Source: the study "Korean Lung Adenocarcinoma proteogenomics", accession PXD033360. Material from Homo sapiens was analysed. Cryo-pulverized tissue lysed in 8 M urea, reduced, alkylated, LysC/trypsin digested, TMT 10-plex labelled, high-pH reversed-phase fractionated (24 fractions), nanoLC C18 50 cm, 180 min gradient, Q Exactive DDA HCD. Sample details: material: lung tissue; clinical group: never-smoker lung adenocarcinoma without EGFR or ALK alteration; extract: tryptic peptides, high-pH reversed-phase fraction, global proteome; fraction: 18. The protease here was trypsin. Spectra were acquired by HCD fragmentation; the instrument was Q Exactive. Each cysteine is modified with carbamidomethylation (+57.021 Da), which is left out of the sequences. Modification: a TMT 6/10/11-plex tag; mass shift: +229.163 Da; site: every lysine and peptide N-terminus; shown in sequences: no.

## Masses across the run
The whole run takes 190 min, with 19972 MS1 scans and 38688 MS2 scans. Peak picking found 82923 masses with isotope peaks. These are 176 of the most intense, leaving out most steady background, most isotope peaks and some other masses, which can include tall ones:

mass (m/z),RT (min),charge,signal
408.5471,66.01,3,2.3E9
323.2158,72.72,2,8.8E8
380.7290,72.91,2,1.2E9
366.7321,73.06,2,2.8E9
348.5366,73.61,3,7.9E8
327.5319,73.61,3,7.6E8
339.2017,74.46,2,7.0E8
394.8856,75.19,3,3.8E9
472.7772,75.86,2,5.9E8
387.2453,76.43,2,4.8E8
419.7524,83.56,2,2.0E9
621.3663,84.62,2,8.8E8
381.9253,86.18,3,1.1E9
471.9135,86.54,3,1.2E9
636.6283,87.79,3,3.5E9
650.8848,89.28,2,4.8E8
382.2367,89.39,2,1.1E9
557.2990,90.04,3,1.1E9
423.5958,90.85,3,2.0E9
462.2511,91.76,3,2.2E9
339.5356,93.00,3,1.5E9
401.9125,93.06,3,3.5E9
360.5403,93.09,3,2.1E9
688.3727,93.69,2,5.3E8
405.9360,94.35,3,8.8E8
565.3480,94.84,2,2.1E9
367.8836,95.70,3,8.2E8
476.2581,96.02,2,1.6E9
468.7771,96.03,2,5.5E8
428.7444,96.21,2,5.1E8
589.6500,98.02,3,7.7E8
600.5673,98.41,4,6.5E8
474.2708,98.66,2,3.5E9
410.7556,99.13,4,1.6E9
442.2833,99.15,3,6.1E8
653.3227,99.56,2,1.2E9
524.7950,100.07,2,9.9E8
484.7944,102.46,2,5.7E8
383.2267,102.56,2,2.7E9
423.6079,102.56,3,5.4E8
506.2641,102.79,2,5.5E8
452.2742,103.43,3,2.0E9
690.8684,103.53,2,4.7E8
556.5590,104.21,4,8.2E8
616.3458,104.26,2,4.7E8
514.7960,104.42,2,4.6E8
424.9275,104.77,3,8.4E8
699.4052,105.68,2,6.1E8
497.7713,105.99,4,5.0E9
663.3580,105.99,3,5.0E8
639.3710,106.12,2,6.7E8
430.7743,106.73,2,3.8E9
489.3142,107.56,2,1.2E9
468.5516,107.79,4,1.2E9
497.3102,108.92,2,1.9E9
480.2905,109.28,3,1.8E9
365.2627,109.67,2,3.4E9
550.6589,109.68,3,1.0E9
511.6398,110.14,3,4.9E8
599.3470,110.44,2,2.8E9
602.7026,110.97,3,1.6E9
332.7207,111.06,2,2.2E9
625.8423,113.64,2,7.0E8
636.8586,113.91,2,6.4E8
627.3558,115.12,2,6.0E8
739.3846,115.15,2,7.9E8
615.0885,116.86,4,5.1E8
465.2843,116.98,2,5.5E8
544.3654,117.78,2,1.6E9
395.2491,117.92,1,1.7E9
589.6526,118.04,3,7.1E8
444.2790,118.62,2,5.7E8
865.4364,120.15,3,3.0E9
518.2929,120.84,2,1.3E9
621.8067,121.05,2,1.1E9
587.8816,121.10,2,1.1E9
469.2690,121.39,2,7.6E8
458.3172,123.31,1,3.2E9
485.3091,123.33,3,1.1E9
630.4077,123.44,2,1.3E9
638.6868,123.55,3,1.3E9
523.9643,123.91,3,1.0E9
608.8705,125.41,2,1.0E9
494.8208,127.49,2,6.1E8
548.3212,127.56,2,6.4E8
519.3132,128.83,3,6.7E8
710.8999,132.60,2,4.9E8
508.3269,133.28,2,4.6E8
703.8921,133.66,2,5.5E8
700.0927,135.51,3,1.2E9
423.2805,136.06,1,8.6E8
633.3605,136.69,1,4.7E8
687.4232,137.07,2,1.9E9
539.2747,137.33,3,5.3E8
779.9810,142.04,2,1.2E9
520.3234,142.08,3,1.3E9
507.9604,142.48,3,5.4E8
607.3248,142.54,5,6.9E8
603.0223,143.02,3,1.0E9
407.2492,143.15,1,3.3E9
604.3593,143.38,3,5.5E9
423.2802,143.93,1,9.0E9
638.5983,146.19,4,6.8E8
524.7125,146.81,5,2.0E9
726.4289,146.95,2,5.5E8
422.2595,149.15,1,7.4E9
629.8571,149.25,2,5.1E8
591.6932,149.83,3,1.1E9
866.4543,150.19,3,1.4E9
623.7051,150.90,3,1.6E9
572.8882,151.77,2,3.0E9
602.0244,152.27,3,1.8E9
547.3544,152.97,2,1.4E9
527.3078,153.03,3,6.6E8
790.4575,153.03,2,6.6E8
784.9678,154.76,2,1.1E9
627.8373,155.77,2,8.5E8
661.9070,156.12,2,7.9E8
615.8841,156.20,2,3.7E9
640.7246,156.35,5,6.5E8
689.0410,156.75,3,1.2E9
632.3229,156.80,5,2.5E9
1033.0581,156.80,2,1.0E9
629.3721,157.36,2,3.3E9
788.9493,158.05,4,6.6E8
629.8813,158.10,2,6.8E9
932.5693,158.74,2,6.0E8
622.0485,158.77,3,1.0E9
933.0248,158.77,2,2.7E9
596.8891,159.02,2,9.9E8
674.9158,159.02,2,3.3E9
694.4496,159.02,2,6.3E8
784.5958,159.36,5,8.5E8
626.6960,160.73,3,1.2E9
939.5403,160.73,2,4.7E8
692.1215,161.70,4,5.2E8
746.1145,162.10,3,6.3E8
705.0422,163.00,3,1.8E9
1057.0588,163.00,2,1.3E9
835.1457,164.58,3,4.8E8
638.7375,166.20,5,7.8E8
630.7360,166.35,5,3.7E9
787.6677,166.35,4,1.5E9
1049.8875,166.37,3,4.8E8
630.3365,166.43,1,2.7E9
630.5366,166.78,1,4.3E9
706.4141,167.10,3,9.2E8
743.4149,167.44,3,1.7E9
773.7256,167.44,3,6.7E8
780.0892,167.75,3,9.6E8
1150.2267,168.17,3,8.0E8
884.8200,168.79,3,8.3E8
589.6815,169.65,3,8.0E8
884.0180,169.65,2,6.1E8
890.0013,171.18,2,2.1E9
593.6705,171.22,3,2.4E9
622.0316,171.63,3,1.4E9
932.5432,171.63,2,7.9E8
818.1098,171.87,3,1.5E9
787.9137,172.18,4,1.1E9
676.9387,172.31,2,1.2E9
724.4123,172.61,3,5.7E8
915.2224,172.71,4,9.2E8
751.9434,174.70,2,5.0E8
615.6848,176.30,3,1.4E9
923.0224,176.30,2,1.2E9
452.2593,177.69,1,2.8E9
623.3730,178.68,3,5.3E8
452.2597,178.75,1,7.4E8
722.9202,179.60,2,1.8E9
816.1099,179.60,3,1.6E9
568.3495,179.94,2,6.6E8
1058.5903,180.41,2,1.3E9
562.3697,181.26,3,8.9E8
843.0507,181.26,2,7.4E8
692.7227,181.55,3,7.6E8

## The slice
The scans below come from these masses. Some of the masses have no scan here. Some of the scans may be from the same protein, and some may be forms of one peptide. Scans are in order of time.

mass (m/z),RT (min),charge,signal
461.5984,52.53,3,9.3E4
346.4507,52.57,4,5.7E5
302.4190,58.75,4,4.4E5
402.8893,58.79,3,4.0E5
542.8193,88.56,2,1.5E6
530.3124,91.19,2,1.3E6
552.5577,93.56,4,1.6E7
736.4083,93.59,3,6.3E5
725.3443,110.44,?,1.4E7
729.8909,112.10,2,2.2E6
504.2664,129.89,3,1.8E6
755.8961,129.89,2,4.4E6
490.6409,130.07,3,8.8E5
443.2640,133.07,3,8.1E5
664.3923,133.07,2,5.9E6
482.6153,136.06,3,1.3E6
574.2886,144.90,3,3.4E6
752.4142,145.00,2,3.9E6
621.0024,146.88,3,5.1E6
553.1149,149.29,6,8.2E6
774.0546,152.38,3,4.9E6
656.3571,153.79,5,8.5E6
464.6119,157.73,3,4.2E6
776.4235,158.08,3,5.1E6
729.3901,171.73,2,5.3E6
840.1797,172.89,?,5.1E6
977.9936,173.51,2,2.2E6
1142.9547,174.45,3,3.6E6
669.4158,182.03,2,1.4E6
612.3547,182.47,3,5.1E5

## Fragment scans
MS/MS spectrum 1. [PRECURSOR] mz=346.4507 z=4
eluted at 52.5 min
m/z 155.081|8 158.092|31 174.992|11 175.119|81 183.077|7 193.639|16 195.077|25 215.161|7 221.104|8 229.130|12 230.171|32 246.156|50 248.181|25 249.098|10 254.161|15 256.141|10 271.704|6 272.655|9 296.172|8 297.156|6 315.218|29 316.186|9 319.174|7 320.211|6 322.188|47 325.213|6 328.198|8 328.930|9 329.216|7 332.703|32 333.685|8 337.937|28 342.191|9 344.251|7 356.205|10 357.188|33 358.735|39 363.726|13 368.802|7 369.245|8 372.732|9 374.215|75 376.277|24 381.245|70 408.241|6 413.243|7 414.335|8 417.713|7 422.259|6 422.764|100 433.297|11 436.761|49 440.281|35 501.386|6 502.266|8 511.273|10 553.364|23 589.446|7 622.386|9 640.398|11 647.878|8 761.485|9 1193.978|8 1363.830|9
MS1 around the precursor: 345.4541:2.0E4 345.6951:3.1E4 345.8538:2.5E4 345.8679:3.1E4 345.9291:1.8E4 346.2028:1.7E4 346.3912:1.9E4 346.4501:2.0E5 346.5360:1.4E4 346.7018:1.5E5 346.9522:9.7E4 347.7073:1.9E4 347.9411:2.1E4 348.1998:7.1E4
Peak labels: [(175.119, "y1"), (246.156, "y2"), (374.215, "y3"), (511.273, "y4"), (256.141, "y4^2"), (193.639, "b1^2"), (329.216, "b4^2"), (372.732, "b5^2"), (436.761, "b6^2"), (158.092, "y1-17"), (229.130, "y2-17"), (356.205, "y3-18"), (357.188, "y3-17"), (440.281, "b2-17"), (553.364, "b3-17"), (640.398, "b4-17"), (320.211, "b4-18^2"), (363.726, "b5-18^2"), (342.191, "prec-17^4"), (230.171, "cleaved tag")]
Leading candidate: RALSSQHQAR (99%)
Source protein: Endoplasmic reticulum chaperone BiP (HSPA5, P11021)

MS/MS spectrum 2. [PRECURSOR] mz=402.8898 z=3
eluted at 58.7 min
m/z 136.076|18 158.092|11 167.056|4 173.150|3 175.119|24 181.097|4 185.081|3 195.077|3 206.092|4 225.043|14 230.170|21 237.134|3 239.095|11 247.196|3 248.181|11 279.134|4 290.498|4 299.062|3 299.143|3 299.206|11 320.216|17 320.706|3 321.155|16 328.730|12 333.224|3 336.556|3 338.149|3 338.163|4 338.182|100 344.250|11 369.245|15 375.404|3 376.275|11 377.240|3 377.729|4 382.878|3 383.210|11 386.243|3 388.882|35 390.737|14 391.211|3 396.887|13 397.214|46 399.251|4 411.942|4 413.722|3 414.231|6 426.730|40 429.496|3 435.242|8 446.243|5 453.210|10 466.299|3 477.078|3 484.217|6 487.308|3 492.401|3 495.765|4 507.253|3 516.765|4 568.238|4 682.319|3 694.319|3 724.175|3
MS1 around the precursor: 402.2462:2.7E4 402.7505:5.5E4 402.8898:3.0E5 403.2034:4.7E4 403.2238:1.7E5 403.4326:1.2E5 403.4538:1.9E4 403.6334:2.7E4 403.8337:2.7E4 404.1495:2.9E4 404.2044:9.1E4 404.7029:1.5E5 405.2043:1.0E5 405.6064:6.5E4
Peak labels: [(175.119, "y1"), (338.182, "y2"), (453.210, "y3"), (568.238, "y4"), (320.216, "b3^2"), (377.729, "b4^2"), (435.242, "b5^2"), (158.092, "y1-17"), (321.155, "y2-17"), (466.299, "b2-17"), (426.730, "b5-17^2"), (396.887, "prec-18^3"), (397.214, "prec-17^3"), (484.217, "int PRDD"), (136.076, "Imm-Y"), (230.170, "cleaved tag")]
Leading candidate: RPRDDYR (90%)
Source protein: Serine/arginine-rich splicing factor 3 (SRSF3, P84103)

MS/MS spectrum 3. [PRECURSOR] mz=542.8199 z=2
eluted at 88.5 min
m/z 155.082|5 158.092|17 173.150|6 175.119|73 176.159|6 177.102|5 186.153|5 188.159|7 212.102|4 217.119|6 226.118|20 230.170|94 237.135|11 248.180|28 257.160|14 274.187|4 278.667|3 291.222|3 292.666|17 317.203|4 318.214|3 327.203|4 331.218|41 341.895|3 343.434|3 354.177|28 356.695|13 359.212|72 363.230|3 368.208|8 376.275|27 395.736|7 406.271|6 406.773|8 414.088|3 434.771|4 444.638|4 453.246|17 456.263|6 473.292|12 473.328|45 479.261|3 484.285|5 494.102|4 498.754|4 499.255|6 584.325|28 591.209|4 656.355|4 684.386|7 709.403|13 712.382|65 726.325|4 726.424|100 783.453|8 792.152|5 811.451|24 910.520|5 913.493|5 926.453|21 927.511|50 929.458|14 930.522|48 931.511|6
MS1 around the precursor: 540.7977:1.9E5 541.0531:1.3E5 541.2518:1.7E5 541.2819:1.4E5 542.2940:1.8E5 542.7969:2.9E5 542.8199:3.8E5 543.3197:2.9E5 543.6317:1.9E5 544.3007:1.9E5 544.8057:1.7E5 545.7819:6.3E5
Peak labels: [(175.119, "y1"), (274.187, "y2"), (726.424, "y6"), (359.212, "b1"), (456.263, "b2"), (584.325, "b3"), (712.382, "b4"), (811.451, "b5"), (910.520, "b6"), (158.092, "y1-17"), (257.160, "y2-17"), (484.285, "y4-17"), (709.403, "y6-17"), (331.218, "a1"), (684.386, "a4"), (783.453, "a5"), (226.118, "int PQ"), (327.203, "int QVV"), (354.177, "int PQQ"), (453.246, "int PQQV"), (230.170, "cleaved tag")]
Leading candidate: EPQQVVR (99%)
Source protein: Alpha-ketoglutarate-dependent dioxygenase alkB homolog 3 (ALKBH3, Q96Q83)

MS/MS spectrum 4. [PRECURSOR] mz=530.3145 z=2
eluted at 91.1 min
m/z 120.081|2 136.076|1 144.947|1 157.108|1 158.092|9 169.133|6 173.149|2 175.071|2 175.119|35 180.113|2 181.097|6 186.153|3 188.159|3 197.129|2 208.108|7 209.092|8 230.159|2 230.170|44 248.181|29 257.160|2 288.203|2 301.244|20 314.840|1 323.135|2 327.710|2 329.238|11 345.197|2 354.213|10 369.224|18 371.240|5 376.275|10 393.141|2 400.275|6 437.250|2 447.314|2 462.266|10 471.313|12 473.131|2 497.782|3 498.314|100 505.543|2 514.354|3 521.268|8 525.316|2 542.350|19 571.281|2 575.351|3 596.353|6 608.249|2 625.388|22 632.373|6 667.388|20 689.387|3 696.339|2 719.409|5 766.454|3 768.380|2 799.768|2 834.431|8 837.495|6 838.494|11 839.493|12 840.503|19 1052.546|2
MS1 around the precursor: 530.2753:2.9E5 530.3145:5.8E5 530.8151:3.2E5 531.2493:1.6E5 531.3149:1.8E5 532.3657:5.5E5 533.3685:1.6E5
Peak labels: [(175.119, "y1"), (371.240, "y3"), (329.238, "b1"), (400.275, "b2"), (471.313, "b3"), (542.350, "b4"), (689.387, "b5"), (157.108, "y1-18"), (158.092, "y1-17"), (257.160, "y2-17"), (354.213, "y3-17"), (525.316, "y5-64"), (596.353, "y6-64"), (667.388, "y7-64"), (625.388, "b5-64"), (301.244, "a1"), (514.354, "a4"), (498.314, "prec-64^2"), (230.170, "cleaved tag")]
Leading candidate: VAAAM(ox)PVR (75%); or other (25%)
Source protein: SNW domain-containing protein 1 (SNW1, Q13573), if the peptide is right

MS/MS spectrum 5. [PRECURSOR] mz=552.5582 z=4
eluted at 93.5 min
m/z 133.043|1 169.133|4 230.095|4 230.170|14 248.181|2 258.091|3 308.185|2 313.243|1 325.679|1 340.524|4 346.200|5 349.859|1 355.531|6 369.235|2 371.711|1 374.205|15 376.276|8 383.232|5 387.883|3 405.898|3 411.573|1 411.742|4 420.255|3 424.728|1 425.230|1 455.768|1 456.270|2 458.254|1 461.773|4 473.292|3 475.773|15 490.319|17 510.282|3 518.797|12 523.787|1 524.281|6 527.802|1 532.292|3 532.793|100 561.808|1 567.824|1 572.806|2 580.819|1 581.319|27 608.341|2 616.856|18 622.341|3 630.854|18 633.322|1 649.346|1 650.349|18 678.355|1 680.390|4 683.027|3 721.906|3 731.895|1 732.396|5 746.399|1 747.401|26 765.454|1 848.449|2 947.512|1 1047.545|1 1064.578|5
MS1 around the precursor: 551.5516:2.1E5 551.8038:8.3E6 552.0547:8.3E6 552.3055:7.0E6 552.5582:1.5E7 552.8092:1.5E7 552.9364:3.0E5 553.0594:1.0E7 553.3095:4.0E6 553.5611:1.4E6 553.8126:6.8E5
Peak labels: [(376.276, "y1"), (490.319, "y2"), (650.349, "y3"), (325.679, "y3^2"), (747.401, "y4"), (374.205, "y4^2"), (848.449, "y5"), (424.728, "y5^2"), (947.512, "y6"), (765.454, "b4"), (383.232, "b4^2"), (411.742, "b5^2"), (475.773, "b6^2"), (1064.578, "b7"), (532.793, "b7^2"), (355.531, "b7^3"), (581.319, "b8^2"), (387.883, "b8^3"), (630.854, "b9^2"), (680.390, "b10^2"), (473.292, "y2-17"), (633.322, "y3-17"), (1047.545, "b7-17"), (524.281, "b7-17^2"), (572.806, "b8-17^2"), (622.341, "b9-17^2"), (721.906, "b11-18^2"), (230.095, "int PC-28"), (258.091, "int PC"), (133.043, "Imm-C(cam)"), (230.170, "cleaved tag"), (425.230, "y5^2 13C")]
Leading candidate: RELHGQNPVVTPCNK (99%)
Source protein: Cleavage and polyadenylation specificity factor subunit 6 (CPSF6, Q16630)

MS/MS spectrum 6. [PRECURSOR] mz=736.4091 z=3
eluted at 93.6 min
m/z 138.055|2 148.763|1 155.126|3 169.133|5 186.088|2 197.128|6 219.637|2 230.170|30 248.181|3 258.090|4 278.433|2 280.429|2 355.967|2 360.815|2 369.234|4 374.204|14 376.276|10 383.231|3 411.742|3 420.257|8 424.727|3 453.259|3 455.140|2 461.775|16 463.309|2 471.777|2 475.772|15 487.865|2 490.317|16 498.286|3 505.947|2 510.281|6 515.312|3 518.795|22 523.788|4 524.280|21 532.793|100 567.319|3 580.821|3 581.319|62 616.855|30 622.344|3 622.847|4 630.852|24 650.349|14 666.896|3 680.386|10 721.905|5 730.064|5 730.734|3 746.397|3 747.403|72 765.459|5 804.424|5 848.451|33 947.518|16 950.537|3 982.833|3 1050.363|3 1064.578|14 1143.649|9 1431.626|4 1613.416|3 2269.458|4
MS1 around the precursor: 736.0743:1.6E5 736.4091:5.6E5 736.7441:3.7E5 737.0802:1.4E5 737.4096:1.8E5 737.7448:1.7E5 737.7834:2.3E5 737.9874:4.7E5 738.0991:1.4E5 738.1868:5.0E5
Same neutral mass as scan 5, at another charge and at about the same time. The peaks in common include that scan's y1, y2, y3, y4, y4^2, y5, y5^2 and y6.
Peak labels: [(376.276, "y1"), (490.317, "y2"), (650.349, "y3"), (747.403, "y4"), (374.204, "y4^2"), (848.451, "y5"), (424.727, "y5^2"), (947.518, "y6"), (1143.649, "y8"), (515.312, "b2"), (765.459, "b4"), (383.231, "b4^2"), (411.742, "b5^2"), (950.537, "b6"), (475.772, "b6^2"), (1064.578, "b7"), (532.793, "b7^2"), (581.319, "b8^2"), (630.852, "b9^2"), (680.386, "b10^2"), (498.286, "b2-17"), (524.280, "b7-17^2"), (622.344, "b9-17^2"), (721.905, "b11-18^2"), (730.734, "prec-17^3"), (169.133, "int PV-28"), (186.088, "int GQ"), (197.128, "int PV"), (258.090, "int PC"), (230.170, "cleaved tag"), (622.847, "b9-17^2 13C")]
Leading candidate: RELHGQNPVVTPCNK (99%)
Source protein: Cleavage and polyadenylation specificity factor subunit 6 (CPSF6, Q16630)

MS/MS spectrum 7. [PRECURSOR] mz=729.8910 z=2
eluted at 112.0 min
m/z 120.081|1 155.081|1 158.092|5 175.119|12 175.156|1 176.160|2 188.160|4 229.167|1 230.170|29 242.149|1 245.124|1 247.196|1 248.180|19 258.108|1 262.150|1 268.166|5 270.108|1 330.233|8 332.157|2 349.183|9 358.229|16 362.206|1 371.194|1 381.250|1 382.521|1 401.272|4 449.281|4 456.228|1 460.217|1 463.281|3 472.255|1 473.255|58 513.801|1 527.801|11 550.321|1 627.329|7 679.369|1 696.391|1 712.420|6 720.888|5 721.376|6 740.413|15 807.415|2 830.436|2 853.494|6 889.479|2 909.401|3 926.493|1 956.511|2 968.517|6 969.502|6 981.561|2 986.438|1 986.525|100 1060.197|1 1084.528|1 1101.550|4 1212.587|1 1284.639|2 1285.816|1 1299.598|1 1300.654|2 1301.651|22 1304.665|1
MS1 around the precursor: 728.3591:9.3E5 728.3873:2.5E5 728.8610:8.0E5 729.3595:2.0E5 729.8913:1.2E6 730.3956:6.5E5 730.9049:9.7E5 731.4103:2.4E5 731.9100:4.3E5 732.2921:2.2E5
Peak labels: [(175.119, "y1"), (262.150, "y2"), (349.183, "y3"), (889.479, "y8"), (986.525, "y9"), (1101.550, "y10"), (358.229, "b1"), (473.255, "b2"), (627.329, "b4"), (740.413, "b5"), (853.494, "b6"), (981.561, "b7"), (158.092, "y1-17"), (245.124, "y2-17"), (332.157, "y3-17"), (460.217, "y4-18"), (968.517, "y9-18"), (969.502, "y9-17"), (1084.528, "y10-17"), (456.228, "b2-17"), (330.233, "a1"), (712.420, "a5"), (720.888, "prec-18^2"), (721.376, "prec-17^2"), (155.081, "int PG"), (242.149, "int LQ"), (258.108, "int QE"), (268.166, "int PGL"), (270.108, "int DPG"), (371.194, "int LQE"), (381.250, "int PGLL"), (230.170, "cleaved tag")]
Leading candidate: QDPGLLQESSR (99%)
Source protein: Envoplakin (EVPL, Q92817)

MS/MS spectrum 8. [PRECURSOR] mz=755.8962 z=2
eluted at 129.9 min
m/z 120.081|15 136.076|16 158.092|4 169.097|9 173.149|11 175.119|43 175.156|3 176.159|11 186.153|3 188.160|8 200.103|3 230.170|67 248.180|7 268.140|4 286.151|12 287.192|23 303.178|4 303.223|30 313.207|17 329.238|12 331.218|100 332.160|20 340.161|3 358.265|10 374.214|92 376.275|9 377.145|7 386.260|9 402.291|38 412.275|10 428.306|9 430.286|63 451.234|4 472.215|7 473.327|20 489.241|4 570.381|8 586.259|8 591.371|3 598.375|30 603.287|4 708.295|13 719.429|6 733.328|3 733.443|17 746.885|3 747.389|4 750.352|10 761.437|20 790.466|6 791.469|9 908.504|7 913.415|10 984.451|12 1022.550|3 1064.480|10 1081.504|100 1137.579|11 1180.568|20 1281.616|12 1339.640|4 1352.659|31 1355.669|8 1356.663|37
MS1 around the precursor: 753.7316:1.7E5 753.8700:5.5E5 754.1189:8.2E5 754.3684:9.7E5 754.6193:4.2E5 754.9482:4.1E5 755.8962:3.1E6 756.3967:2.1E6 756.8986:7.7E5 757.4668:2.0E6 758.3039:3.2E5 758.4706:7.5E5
Peak labels: [(175.119, "y1"), (303.178, "y2"), (374.214, "y3"), (489.241, "y4"), (603.287, "y5"), (750.352, "y6"), (913.415, "y7"), (984.451, "y8"), (1081.504, "y9"), (1180.568, "y10"), (331.218, "b1"), (430.286, "b2"), (598.375, "b4"), (761.437, "b5"), (908.504, "b6"), (1022.550, "b7"), (1137.579, "b8"), (158.092, "y1-17"), (286.151, "y2-17"), (472.215, "y4-17"), (586.259, "y5-17"), (733.328, "y6-17"), (1064.480, "y9-17"), (412.275, "b2-18"), (303.223, "a1"), (402.291, "a2"), (570.381, "a4"), (733.443, "a5"), (746.885, "prec-18^2"), (747.389, "prec-17^2"), (169.097, "int PA"), (200.103, "int AQ"), (332.160, "int PAY"), (377.145, "int FND"), (708.295, "int PAYFND"), (120.081, "Imm-F"), (136.076, "Imm-Y"), (230.170, "cleaved tag")]
Leading candidate: TVPAYFNDAQR (99%)
Source protein: Endoplasmic reticulum chaperone BiP (HSPA5, P11021)

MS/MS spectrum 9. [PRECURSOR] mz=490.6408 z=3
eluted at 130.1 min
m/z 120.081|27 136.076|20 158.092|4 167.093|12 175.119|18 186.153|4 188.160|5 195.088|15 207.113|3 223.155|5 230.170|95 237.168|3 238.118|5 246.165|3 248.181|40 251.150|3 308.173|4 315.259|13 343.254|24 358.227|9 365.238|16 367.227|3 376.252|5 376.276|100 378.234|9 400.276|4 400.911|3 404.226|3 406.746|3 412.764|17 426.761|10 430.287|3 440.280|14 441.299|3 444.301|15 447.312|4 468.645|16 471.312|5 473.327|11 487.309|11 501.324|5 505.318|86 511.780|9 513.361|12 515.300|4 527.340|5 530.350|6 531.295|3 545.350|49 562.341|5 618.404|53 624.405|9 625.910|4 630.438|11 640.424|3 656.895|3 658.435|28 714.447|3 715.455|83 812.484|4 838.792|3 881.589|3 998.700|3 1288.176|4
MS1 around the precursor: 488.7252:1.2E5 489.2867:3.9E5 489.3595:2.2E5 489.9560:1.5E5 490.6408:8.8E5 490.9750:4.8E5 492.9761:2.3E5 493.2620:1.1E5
Peak labels: [(376.276, "y1"), (505.318, "y2"), (618.404, "y3"), (378.234, "y4^2"), (812.484, "y5"), (406.746, "y5^2"), (343.254, "b1"), (444.301, "b2"), (545.350, "b3"), (658.435, "b4"), (715.455, "b5"), (426.761, "b6^2"), (487.309, "y2-18"), (527.340, "b3-18"), (640.424, "b4-18"), (315.259, "a1"), (630.438, "a4"), (167.093, "int GH-28"), (195.088, "int GH"), (223.155, "int HL-28"), (251.150, "int HL"), (308.173, "int LGH"), (230.170, "cleaved tag")]
Leading candidate: LTTLGHLEK (99%)
Source protein: Class E basic helix-loop-helix protein 40 (BHLHE40, O14503) (or a close relative)

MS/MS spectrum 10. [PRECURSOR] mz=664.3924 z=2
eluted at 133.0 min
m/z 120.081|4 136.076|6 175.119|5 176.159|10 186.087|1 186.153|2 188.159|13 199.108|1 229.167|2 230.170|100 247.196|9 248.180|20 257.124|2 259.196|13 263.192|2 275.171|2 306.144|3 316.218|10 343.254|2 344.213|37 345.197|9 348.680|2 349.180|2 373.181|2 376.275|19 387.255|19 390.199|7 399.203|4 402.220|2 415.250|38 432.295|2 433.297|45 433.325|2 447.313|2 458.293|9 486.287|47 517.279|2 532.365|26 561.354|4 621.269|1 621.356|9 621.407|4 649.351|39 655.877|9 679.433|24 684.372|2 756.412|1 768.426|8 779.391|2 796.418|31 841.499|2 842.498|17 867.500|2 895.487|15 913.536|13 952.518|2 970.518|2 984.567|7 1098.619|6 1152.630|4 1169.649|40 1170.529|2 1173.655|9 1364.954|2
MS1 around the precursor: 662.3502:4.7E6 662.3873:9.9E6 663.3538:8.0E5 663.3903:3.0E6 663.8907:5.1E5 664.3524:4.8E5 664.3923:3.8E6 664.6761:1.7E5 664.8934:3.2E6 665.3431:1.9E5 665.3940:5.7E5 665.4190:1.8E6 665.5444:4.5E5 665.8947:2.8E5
Peak labels: [(376.275, "y1"), (433.297, "y2"), (532.365, "y3"), (679.433, "y4"), (842.498, "y5"), (913.536, "y6"), (984.567, "y7"), (344.213, "b1"), (415.250, "b2"), (486.287, "b3"), (649.351, "b4"), (796.418, "b5"), (895.487, "b6"), (779.391, "b5-17"), (316.218, "a1"), (387.255, "a2"), (458.293, "a3"), (621.356, "a4"), (768.426, "a5"), (655.877, "prec-17^2"), (306.144, "int AAY"), (120.081, "Imm-F"), (136.076, "Imm-Y"), (230.170, "cleaved tag")]
Leading candidate: NAAYFVGK (99%)
Source protein: Serpin B5 (SERPINB5, P36952)

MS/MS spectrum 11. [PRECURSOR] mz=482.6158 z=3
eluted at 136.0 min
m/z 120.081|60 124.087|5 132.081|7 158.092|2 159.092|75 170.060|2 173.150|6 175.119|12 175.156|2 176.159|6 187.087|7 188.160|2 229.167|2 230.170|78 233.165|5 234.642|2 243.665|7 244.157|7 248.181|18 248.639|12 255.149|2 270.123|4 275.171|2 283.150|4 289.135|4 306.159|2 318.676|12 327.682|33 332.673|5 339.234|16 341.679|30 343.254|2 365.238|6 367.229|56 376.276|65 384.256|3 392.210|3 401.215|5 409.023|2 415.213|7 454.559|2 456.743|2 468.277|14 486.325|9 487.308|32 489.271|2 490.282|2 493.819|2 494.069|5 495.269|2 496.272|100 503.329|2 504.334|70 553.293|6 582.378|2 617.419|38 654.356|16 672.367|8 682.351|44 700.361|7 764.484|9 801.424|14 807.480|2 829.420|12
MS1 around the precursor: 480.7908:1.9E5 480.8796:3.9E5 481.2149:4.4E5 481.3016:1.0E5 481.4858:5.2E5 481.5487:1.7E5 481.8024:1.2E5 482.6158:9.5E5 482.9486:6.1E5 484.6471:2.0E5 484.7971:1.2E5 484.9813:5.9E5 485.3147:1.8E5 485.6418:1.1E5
Peak labels: [(376.276, "y1"), (504.334, "y2"), (617.419, "y3"), (764.484, "y4"), (367.229, "b1"), (496.272, "b2"), (248.639, "b2^2"), (682.351, "b3"), (341.679, "b3^2"), (829.420, "b4"), (415.213, "b4^2"), (486.325, "y2-18"), (487.308, "y2-17"), (244.157, "y2-17^2"), (332.673, "b3-18^2"), (339.234, "a1"), (468.277, "a2"), (654.356, "a3"), (801.424, "a4"), (120.081, "Imm-F"), (159.092, "Imm-W"), (230.170, "cleaved tag")]
Leading candidate: HEWFLQK (99%)
Source protein: Supervillin (SVIL, O95425)

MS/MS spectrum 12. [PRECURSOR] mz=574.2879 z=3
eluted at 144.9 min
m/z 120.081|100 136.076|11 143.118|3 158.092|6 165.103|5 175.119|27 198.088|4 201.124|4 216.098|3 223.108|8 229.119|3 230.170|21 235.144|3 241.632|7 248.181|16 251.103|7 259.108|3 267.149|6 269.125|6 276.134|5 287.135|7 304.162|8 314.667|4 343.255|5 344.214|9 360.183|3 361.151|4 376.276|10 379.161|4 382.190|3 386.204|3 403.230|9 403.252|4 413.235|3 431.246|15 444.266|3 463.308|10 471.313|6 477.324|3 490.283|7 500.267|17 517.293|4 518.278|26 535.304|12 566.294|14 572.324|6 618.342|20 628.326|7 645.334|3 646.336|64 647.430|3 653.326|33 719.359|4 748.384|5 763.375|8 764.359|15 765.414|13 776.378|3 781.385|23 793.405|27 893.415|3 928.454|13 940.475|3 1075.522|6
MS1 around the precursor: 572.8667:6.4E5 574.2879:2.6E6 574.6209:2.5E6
Peak labels: [(175.119, "y1"), (304.162, "y2"), (403.230, "y3"), (566.294, "y4"), (653.326, "y5"), (781.385, "y6"), (928.454, "y7"), (1075.522, "y8"), (344.214, "b1"), (431.246, "b2"), (518.278, "b3"), (646.336, "b4"), (793.405, "b5"), (940.475, "b6"), (158.092, "y1-17"), (287.135, "y2-17"), (386.204, "y3-17"), (763.375, "y6-18"), (764.359, "y6-17"), (382.190, "y6-18^2"), (413.235, "b2-18"), (500.267, "b3-18"), (628.326, "b4-18"), (776.378, "b5-17"), (403.252, "a2"), (490.283, "a3"), (618.342, "a4"), (765.414, "a5"), (198.088, "int SQ-18"), (201.124, "int VE-28"), (216.098, "int SQ"), (223.108, "int SY-28"), (229.119, "int VE"), (251.103, "int SY"), (276.134, "int QF"), (361.151, "int QSY-18"), (379.161, "int QSY"), (120.081, "Imm-F"), (136.076, "Imm-Y"), (230.170, "cleaved tag")]
Leading candidate: NSSQFFQSYVER (99%)
Source protein: Cytoskeleton-associated protein 5 (CKAP5, Q14008)

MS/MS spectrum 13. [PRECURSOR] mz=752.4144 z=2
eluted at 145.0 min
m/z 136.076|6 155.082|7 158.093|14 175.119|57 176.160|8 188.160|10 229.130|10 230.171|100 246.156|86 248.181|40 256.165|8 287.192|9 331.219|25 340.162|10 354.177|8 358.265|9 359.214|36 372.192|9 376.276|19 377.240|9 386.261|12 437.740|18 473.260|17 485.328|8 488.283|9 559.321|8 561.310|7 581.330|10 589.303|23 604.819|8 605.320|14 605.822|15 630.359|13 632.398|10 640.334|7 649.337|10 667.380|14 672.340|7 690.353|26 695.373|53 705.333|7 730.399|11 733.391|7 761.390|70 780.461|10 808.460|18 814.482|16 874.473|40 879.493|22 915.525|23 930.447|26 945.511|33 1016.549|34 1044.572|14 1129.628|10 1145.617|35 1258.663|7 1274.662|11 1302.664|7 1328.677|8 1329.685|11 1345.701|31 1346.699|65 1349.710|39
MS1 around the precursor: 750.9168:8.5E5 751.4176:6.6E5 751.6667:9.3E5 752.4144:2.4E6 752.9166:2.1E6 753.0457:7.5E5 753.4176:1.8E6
Peak labels: [(175.119, "y1"), (246.156, "y2"), (488.283, "y4"), (559.321, "y5"), (630.359, "y6"), (814.482, "y8"), (915.525, "y9"), (1044.572, "y10"), (1145.617, "y11"), (359.214, "b1"), (589.303, "b3"), (690.353, "b4"), (761.390, "b5"), (874.473, "b6"), (945.511, "b7"), (1016.549, "b8"), (1129.628, "b9"), (158.093, "y1-17"), (229.130, "y2-17"), (672.340, "b4-18"), (331.219, "a1"), (561.310, "a3"), (733.391, "a5"), (256.165, "int ALA"), (230.171, "cleaved tag")]
Leading candidate: ETETALAALEAR (99%)
Source protein: Centrosomal protein of 170 kDa protein B (CEP170B, Q9Y4F5)

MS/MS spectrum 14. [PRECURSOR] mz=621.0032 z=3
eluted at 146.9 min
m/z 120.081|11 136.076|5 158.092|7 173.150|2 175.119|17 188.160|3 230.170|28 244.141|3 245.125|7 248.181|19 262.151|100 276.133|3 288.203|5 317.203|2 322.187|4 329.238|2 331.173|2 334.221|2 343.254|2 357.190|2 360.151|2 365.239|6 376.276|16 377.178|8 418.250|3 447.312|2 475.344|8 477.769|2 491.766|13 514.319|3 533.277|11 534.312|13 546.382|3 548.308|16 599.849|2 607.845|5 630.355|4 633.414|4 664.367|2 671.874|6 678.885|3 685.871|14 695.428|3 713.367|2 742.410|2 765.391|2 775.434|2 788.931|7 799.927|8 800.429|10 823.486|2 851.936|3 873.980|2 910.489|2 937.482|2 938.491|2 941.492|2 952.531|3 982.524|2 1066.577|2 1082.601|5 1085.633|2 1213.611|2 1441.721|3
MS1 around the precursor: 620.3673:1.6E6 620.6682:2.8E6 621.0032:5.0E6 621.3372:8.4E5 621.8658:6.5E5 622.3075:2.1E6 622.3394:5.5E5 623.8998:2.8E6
Peak labels: [(175.119, "y1"), (262.151, "y2"), (377.178, "y3"), (685.871, "b10^2"), (742.410, "b11^2"), (799.927, "b12^2"), (158.092, "y1-17"), (244.141, "y2-18"), (245.125, "y2-17"), (360.151, "y3-17"), (765.391, "b5-18"), (317.203, "a1"), (230.170, "cleaved tag"), (800.429, "b12^2 13C")]
Leading candidate: DLMHGLITLM(ox)LDSR isolated at M+1 (40%); or DLM(ox)HGLITLMLDSR isolated at M+1 (10%); or other (50%)
Too few site-determining ions to place the modification firmly.
Source protein: Cytoskeleton-associated protein 5 (CKAP5, Q14008), if the peptide is right

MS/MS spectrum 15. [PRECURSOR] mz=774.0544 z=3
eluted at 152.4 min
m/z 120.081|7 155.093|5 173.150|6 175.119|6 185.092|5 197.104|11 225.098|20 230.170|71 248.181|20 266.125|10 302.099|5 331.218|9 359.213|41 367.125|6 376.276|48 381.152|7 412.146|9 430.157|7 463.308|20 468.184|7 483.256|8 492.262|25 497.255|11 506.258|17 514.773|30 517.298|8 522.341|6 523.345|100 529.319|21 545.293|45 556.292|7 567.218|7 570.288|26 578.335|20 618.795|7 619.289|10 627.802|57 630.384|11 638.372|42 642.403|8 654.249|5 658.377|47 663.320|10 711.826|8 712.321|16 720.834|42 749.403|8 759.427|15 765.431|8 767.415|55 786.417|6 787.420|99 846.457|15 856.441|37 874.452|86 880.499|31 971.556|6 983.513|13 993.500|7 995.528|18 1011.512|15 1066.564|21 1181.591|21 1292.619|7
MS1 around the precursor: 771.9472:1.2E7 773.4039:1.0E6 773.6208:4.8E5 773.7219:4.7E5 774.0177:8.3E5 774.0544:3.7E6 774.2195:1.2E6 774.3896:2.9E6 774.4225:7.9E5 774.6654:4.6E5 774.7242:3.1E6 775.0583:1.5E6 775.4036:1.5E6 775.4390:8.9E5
Peak labels: [(376.276, "y1"), (523.345, "y2"), (638.372, "y3"), (767.415, "y4"), (880.499, "y5"), (995.528, "y6"), (1066.564, "y7"), (1181.591, "y8"), (359.213, "b1"), (545.293, "b2"), (658.377, "b3"), (787.420, "b4"), (874.452, "b5"), (1011.512, "b6"), (506.258, "b6^2"), (570.288, "b7^2"), (627.802, "b8^2"), (663.320, "b9^2"), (720.834, "b10^2"), (749.403, "y4-18"), (1292.619, "y9-17"), (856.441, "b5-18"), (993.500, "b6-18"), (497.255, "b6-18^2"), (618.795, "b8-18^2"), (619.289, "b8-17^2"), (711.826, "b10-18^2"), (712.321, "b10-17^2"), (331.218, "a1"), (517.298, "a2"), (630.384, "a3"), (759.427, "a4"), (846.457, "a5"), (983.513, "a6"), (197.104, "int SH-28"), (225.098, "int SH"), (266.125, "int HQ"), (302.099, "int DAD"), (381.152, "int HQD"), (430.157, "int QDAD"), (468.184, "int SHQD"), (120.081, "Imm-F"), (230.170, "cleaved tag")]
Leading candidate: EWLESHQDADIEDFK (99%)
Source protein: Endoplasmic reticulum chaperone BiP (HSPA5, P11021)

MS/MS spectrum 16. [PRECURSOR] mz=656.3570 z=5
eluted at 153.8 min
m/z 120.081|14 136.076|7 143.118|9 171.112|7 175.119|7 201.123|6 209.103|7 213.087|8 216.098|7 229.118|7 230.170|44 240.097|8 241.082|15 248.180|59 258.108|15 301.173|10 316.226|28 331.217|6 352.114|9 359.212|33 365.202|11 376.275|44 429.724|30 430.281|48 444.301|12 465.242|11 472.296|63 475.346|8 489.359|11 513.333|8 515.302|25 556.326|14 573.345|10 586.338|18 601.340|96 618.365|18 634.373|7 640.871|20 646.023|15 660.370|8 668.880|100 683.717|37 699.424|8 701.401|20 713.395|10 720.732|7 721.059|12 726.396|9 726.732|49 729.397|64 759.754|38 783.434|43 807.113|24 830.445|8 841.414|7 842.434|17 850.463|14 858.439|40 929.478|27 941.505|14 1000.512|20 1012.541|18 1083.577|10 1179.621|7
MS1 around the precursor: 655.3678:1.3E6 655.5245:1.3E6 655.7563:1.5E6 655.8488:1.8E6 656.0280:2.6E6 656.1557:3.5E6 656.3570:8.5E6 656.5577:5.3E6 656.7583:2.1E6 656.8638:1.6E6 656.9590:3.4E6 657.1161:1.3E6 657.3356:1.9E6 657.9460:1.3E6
Peak labels: [(376.275, "y1"), (475.346, "y2"), (316.226, "y3^2"), (430.281, "y5^2"), (556.326, "y7^2"), (668.880, "y9^2"), (726.396, "y10^2"), (646.023, "y14^3"), (683.717, "y15^3"), (726.732, "y16^3"), (759.754, "y17^3"), (783.434, "y18^3"), (807.113, "y19^3"), (359.212, "b1"), (472.296, "b2"), (601.340, "b3"), (729.397, "b4"), (858.439, "b5"), (929.478, "b6"), (1000.512, "b7"), (660.370, "y9-17^2"), (841.414, "b5-17"), (331.217, "a1"), (444.301, "a2"), (573.345, "a3"), (701.401, "a4"), (830.445, "a5"), (143.118, "int AV-28"), (171.112, "int AV"), (201.123, "int LS"), (213.087, "int DP"), (216.098, "int SQ"), (229.118, "int VE"), (240.097, "int EQ-18"), (258.108, "int EQ"), (230.170, "cleaved tag")]
Leading candidate: EIEQEAAVELSQLRDPQHDLDRVK isolated at M+1 (98%)
Source protein: Cytochrome b-c1 complex subunit Rieske, mitochondrial (UQCRFS1, P47985)

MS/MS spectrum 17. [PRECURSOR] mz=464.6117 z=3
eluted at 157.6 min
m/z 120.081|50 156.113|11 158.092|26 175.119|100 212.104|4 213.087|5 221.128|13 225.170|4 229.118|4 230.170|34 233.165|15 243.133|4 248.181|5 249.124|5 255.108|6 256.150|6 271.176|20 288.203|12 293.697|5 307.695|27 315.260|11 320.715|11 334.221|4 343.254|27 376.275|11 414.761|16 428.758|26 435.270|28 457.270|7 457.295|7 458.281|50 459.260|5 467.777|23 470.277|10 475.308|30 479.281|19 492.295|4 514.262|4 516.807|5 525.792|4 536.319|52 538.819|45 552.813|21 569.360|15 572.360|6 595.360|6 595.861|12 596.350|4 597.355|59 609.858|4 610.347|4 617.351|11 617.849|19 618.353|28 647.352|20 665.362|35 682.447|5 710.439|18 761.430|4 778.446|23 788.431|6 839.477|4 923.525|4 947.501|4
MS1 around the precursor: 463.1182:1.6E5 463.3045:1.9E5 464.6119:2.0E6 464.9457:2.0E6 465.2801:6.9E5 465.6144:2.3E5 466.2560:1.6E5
Peak labels: [(175.119, "y1"), (288.203, "y2"), (435.270, "y3"), (536.319, "y4"), (665.362, "y5"), (778.446, "y6"), (467.777, "y7^2"), (343.254, "b1"), (458.281, "b2"), (307.695, "b3^2"), (428.758, "b5^2"), (479.281, "b6^2"), (552.813, "b7^2"), (158.092, "y1-17"), (271.176, "y2-17"), (647.352, "y5-18"), (459.260, "y7-17^2"), (597.355, "b3-17"), (710.439, "b4-17"), (839.477, "b5-17"), (470.277, "b6-18^2"), (315.260, "a1"), (221.128, "int TF-28"), (243.133, "int LE"), (249.124, "int TF"), (514.262, "int DRLE"), (120.081, "Imm-F"), (230.170, "cleaved tag")]
Leading candidate: LDRLETFLR (99%)
Source protein: Supervillin (SVIL, O95425)

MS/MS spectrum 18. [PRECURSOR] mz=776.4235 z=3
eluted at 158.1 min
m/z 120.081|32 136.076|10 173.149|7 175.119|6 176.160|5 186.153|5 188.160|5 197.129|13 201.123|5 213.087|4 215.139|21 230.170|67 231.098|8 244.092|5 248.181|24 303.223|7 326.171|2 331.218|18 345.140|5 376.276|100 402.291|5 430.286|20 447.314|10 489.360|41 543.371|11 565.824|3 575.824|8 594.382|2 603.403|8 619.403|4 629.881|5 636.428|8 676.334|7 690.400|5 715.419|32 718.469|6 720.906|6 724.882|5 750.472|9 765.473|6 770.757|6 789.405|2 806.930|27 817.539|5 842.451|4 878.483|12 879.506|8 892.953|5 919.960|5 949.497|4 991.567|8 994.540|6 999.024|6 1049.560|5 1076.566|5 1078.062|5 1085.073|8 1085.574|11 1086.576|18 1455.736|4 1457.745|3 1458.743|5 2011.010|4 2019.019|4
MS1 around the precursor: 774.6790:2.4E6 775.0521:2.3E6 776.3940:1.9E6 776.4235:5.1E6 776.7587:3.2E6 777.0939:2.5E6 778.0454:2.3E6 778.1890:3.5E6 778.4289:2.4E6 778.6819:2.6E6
Peak labels: [(376.276, "y1"), (489.360, "y2"), (603.403, "y3"), (750.472, "y4"), (879.506, "y5"), (994.540, "y6"), (575.824, "y7^2"), (806.930, "y11^2"), (892.953, "y13^2"), (949.497, "y14^2"), (999.024, "y15^2"), (331.218, "b1"), (430.286, "b2"), (543.371, "b3"), (715.419, "b5"), (878.483, "b6"), (991.567, "b7"), (724.882, "b11^2"), (789.405, "b12^2"), (919.960, "b14^2"), (303.223, "a1"), (402.291, "a2"), (770.757, "prec-17^3"), (120.081, "Imm-F"), (136.076, "Imm-Y"), (230.170, "cleaved tag")]
Leading candidate: TVIGDYLGERDEFNIK (99%)
Source protein: Cytohesin-3 (CYTH3, O43739)

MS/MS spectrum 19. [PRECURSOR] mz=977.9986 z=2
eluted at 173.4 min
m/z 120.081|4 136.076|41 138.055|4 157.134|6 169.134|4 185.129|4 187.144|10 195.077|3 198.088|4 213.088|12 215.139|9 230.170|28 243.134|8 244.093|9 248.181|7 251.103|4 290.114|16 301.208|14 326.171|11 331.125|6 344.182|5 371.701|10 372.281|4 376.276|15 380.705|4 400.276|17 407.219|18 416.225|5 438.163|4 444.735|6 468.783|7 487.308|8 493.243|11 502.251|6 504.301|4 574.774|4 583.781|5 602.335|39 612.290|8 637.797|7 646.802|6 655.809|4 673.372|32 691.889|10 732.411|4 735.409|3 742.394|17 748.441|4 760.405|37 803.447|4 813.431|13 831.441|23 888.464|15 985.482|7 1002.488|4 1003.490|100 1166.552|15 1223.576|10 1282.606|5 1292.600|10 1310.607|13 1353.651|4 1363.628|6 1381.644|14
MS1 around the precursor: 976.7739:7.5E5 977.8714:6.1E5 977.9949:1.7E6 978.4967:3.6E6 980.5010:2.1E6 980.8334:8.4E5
Peak labels: [(732.411, "y7"), (1282.606, "y13"), (1353.651, "y14"), (301.208, "b1"), (400.276, "b2"), (487.308, "b3"), (602.335, "b4"), (673.372, "b5"), (760.405, "b6"), (831.441, "b7"), (888.464, "b8"), (1003.490, "b9"), (1166.552, "b10"), (1223.576, "b11"), (1310.607, "b12"), (1381.644, "b13"), (742.394, "b6-18"), (813.431, "b7-18"), (985.482, "b9-18"), (1292.600, "b12-18"), (1363.628, "b13-18"), (372.281, "a2"), (803.447, "a7"), (157.134, "int AI-28"), (185.129, "int AI"), (187.144, "int TL-28"), (215.139, "int TL"), (243.134, "int IE"), (244.093, "int AGD"), (326.171, "int IET-18"), (331.125, "int SAGD"), (344.182, "int IET"), (136.076, "Imm-Y"), (230.170, "cleaved tag")]
Leading candidate: AVSDASAGDYGSAIETLV (99%)
Source protein: Cleavage and polyadenylation specificity factor subunit 6 (CPSF6, Q16630)

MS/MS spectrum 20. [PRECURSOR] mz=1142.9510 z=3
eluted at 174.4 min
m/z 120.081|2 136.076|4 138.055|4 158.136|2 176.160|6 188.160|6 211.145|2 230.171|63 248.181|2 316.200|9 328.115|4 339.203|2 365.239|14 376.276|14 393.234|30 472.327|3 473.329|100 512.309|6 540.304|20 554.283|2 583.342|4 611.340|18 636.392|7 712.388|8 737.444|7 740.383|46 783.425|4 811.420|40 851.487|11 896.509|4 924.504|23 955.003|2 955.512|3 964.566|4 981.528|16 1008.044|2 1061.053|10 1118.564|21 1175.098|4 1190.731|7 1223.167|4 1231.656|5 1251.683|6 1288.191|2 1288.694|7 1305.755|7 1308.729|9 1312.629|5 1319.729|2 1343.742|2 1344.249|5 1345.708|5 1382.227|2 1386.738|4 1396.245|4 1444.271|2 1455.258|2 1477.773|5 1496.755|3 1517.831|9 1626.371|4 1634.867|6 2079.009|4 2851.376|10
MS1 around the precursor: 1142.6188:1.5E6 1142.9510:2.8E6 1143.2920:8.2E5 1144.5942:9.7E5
Peak labels: [(376.276, "y1"), (473.329, "y2"), (636.392, "y3"), (737.444, "y4"), (851.487, "y5"), (964.566, "y6"), (1190.731, "y8"), (1305.755, "y9"), (1517.831, "y11"), (1223.167, "y19^2"), (1251.683, "y20^2"), (1343.742, "y22^2"), (393.234, "b1"), (540.304, "b2"), (611.340, "b3"), (740.383, "b4"), (811.420, "b5"), (924.504, "b6"), (981.528, "b7"), (1319.729, "b10"), (955.003, "b15^2"), (1061.053, "b17^2"), (1118.564, "b18^2"), (1175.098, "b19^2"), (1231.656, "b20^2"), (1288.191, "b21^2"), (1386.738, "b23-18^2"), (365.239, "a1"), (512.309, "a2"), (583.342, "a3"), (712.388, "a4"), (783.425, "a5"), (896.509, "a6"), (211.145, "int PL"), (328.115, "int PDD"), (339.203, "int PLQ"), (554.283, "int PDDLL"), (120.081, "Imm-F"), (136.076, "Imm-Y"), (230.171, "cleaved tag"), (955.512, "b15^2 13C"), (1288.694, "b21^2 13C"), (1344.249, "y22^2 13C")]
Leading candidate: YFAEALGPLQSFQARPDDLLINTYPK isolated at M+1 (90%)
Source protein: Sulfotransferase 1A3 (SULT1A3, P0DMM9)

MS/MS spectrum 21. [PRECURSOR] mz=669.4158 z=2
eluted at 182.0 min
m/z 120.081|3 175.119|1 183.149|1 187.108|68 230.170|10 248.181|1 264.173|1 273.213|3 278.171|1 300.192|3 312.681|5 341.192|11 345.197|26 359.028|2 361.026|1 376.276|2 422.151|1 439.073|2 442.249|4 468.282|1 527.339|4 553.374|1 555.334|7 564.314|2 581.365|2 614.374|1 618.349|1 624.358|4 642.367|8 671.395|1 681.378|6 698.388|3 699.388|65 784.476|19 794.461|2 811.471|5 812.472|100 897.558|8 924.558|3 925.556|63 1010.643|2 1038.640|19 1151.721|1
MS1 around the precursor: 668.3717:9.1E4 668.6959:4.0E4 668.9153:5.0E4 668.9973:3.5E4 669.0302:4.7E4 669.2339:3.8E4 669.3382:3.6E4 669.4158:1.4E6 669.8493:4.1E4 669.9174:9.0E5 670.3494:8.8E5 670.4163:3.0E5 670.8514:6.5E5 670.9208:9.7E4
Peak labels: [(187.108, "y2"), (300.192, "y3"), (345.197, "b1"), (442.249, "b2"), (555.334, "b3"), (642.367, "b4"), (699.388, "b5"), (812.472, "b6"), (925.556, "b7"), (1038.640, "b8"), (1151.721, "b9"), (624.358, "b4-18"), (681.378, "b5-18"), (794.461, "b6-18"), (527.339, "a3"), (614.374, "a4"), (671.395, "a5"), (784.476, "a6"), (897.558, "a7"), (1010.643, "a8"), (468.282, "int PLSGL"), (581.365, "int PLSGLL"), (230.170, "cleaved tag")]
Leading candidate: DPLSGLLLLPA (99%)
Source protein: Envoplakin (EVPL, Q92817)

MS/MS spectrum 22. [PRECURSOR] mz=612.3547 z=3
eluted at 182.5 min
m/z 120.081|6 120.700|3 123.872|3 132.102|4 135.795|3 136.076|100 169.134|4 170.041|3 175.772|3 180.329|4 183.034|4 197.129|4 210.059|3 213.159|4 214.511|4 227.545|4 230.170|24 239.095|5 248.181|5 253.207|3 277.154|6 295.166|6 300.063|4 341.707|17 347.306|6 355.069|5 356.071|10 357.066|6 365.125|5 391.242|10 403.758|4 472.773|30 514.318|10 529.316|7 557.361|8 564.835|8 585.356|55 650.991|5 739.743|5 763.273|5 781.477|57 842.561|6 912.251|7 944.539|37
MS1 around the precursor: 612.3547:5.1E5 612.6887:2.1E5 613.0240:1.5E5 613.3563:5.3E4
Peak labels: [(132.102, "y1"), (295.166, "y2"), (514.318, "b4"), (585.356, "b5"), (781.477, "b7"), (944.539, "b8"), (277.154, "y2-18"), (557.361, "a5"), (169.134, "int PV-28"), (197.129, "int PV"), (213.159, "int VL"), (136.076, "Imm-Y"), (230.170, "cleaved tag")]
Leading candidate: VGAGAPVYLAAVLEYL (90%)
Source protein: Histone H2A type 1-C (H2AC6, Q93077) (or a close relative)

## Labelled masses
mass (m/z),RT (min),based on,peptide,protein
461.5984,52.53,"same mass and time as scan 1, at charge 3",RALSSQHQAR,HSPA5
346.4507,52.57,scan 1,RALSSQHQAR,HSPA5
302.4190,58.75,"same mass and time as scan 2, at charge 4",RPRDDYR,SRSF3
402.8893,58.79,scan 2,RPRDDYR,SRSF3
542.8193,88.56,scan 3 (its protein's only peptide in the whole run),EPQQVVR,ALKBH3 (rests on one peptide)
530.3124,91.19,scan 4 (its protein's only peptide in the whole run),VAAAM(ox)PVR (uncertain),"SNW1, if the peptide is right (rests on one peptide)"
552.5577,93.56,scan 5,RELHGQNPVVTPCNK,CPSF6
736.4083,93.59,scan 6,RELHGQNPVVTPCNK,CPSF6
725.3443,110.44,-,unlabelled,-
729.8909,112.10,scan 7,QDPGLLQESSR,EVPL
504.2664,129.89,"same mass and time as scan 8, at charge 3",TVPAYFNDAQR,HSPA5
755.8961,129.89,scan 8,TVPAYFNDAQR,HSPA5
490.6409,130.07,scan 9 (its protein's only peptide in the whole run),LTTLGHLEK,BHLHE40 (or a close relative) (rests on one peptide)
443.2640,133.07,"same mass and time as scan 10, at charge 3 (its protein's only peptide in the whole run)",NAAYFVGK,SERPINB5 (rests on one peptide)
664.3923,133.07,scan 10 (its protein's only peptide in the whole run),NAAYFVGK,SERPINB5 (rests on one peptide)
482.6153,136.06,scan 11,HEWFLQK,SVIL
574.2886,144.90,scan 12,NSSQFFQSYVER,CKAP5
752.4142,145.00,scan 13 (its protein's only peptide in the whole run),ETETALAALEAR,CEP170B (rests on one peptide)
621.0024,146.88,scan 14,DLMHGLITLM(ox)LDSR isolated at M+1 (only a guess),"CKAP5, if the peptide is right"
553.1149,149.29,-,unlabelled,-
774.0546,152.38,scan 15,EWLESHQDADIEDFK,HSPA5
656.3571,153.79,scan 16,EIEQEAAVELSQLRDPQHDLDRVK isolated at M+1,UQCRFS1
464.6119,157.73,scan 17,LDRLETFLR,SVIL
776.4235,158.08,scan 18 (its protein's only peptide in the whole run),TVIGDYLGERDEFNIK,CYTH3 (rests on one peptide)
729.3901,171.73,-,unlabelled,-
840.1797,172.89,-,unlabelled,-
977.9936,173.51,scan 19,AVSDASAGDYGSAIETLV,CPSF6
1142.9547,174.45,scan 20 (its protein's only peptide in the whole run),YFAEALGPLQSFQARPDDLLINTYPK isolated at M+1,SULT1A3 (rests on one peptide)
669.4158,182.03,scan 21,DPLSGLLLLPA,EVPL
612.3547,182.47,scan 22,VGAGAPVYLAAVLEYL,H2AC6 (or a close relative)

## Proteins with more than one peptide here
- Scans 1, 8 and 15: 3 peptides of Endoplasmic reticulum chaperone BiP (HSPA5, P11021). These scans cover residues 171-181, 297-306 and 603-617 of its 654 residues.
- Scans 5, 6 and 19: 2 peptides of Cleavage and polyadenylation specificity factor subunit 6 (CPSF6, Q16630). These scans cover residues 147-161 and 432-449 of its 551 residues.
- Scans 7 and 21: 2 peptides of Envoplakin (EVPL, Q92817). These scans cover residues 1144-1154 and 2003-2013 of its 2033 residues.
- Scans 11 and 17: 2 peptides of Supervillin (SVIL, O95425). These scans cover residues 282-288 and 1267-1275 of its 2214 residues.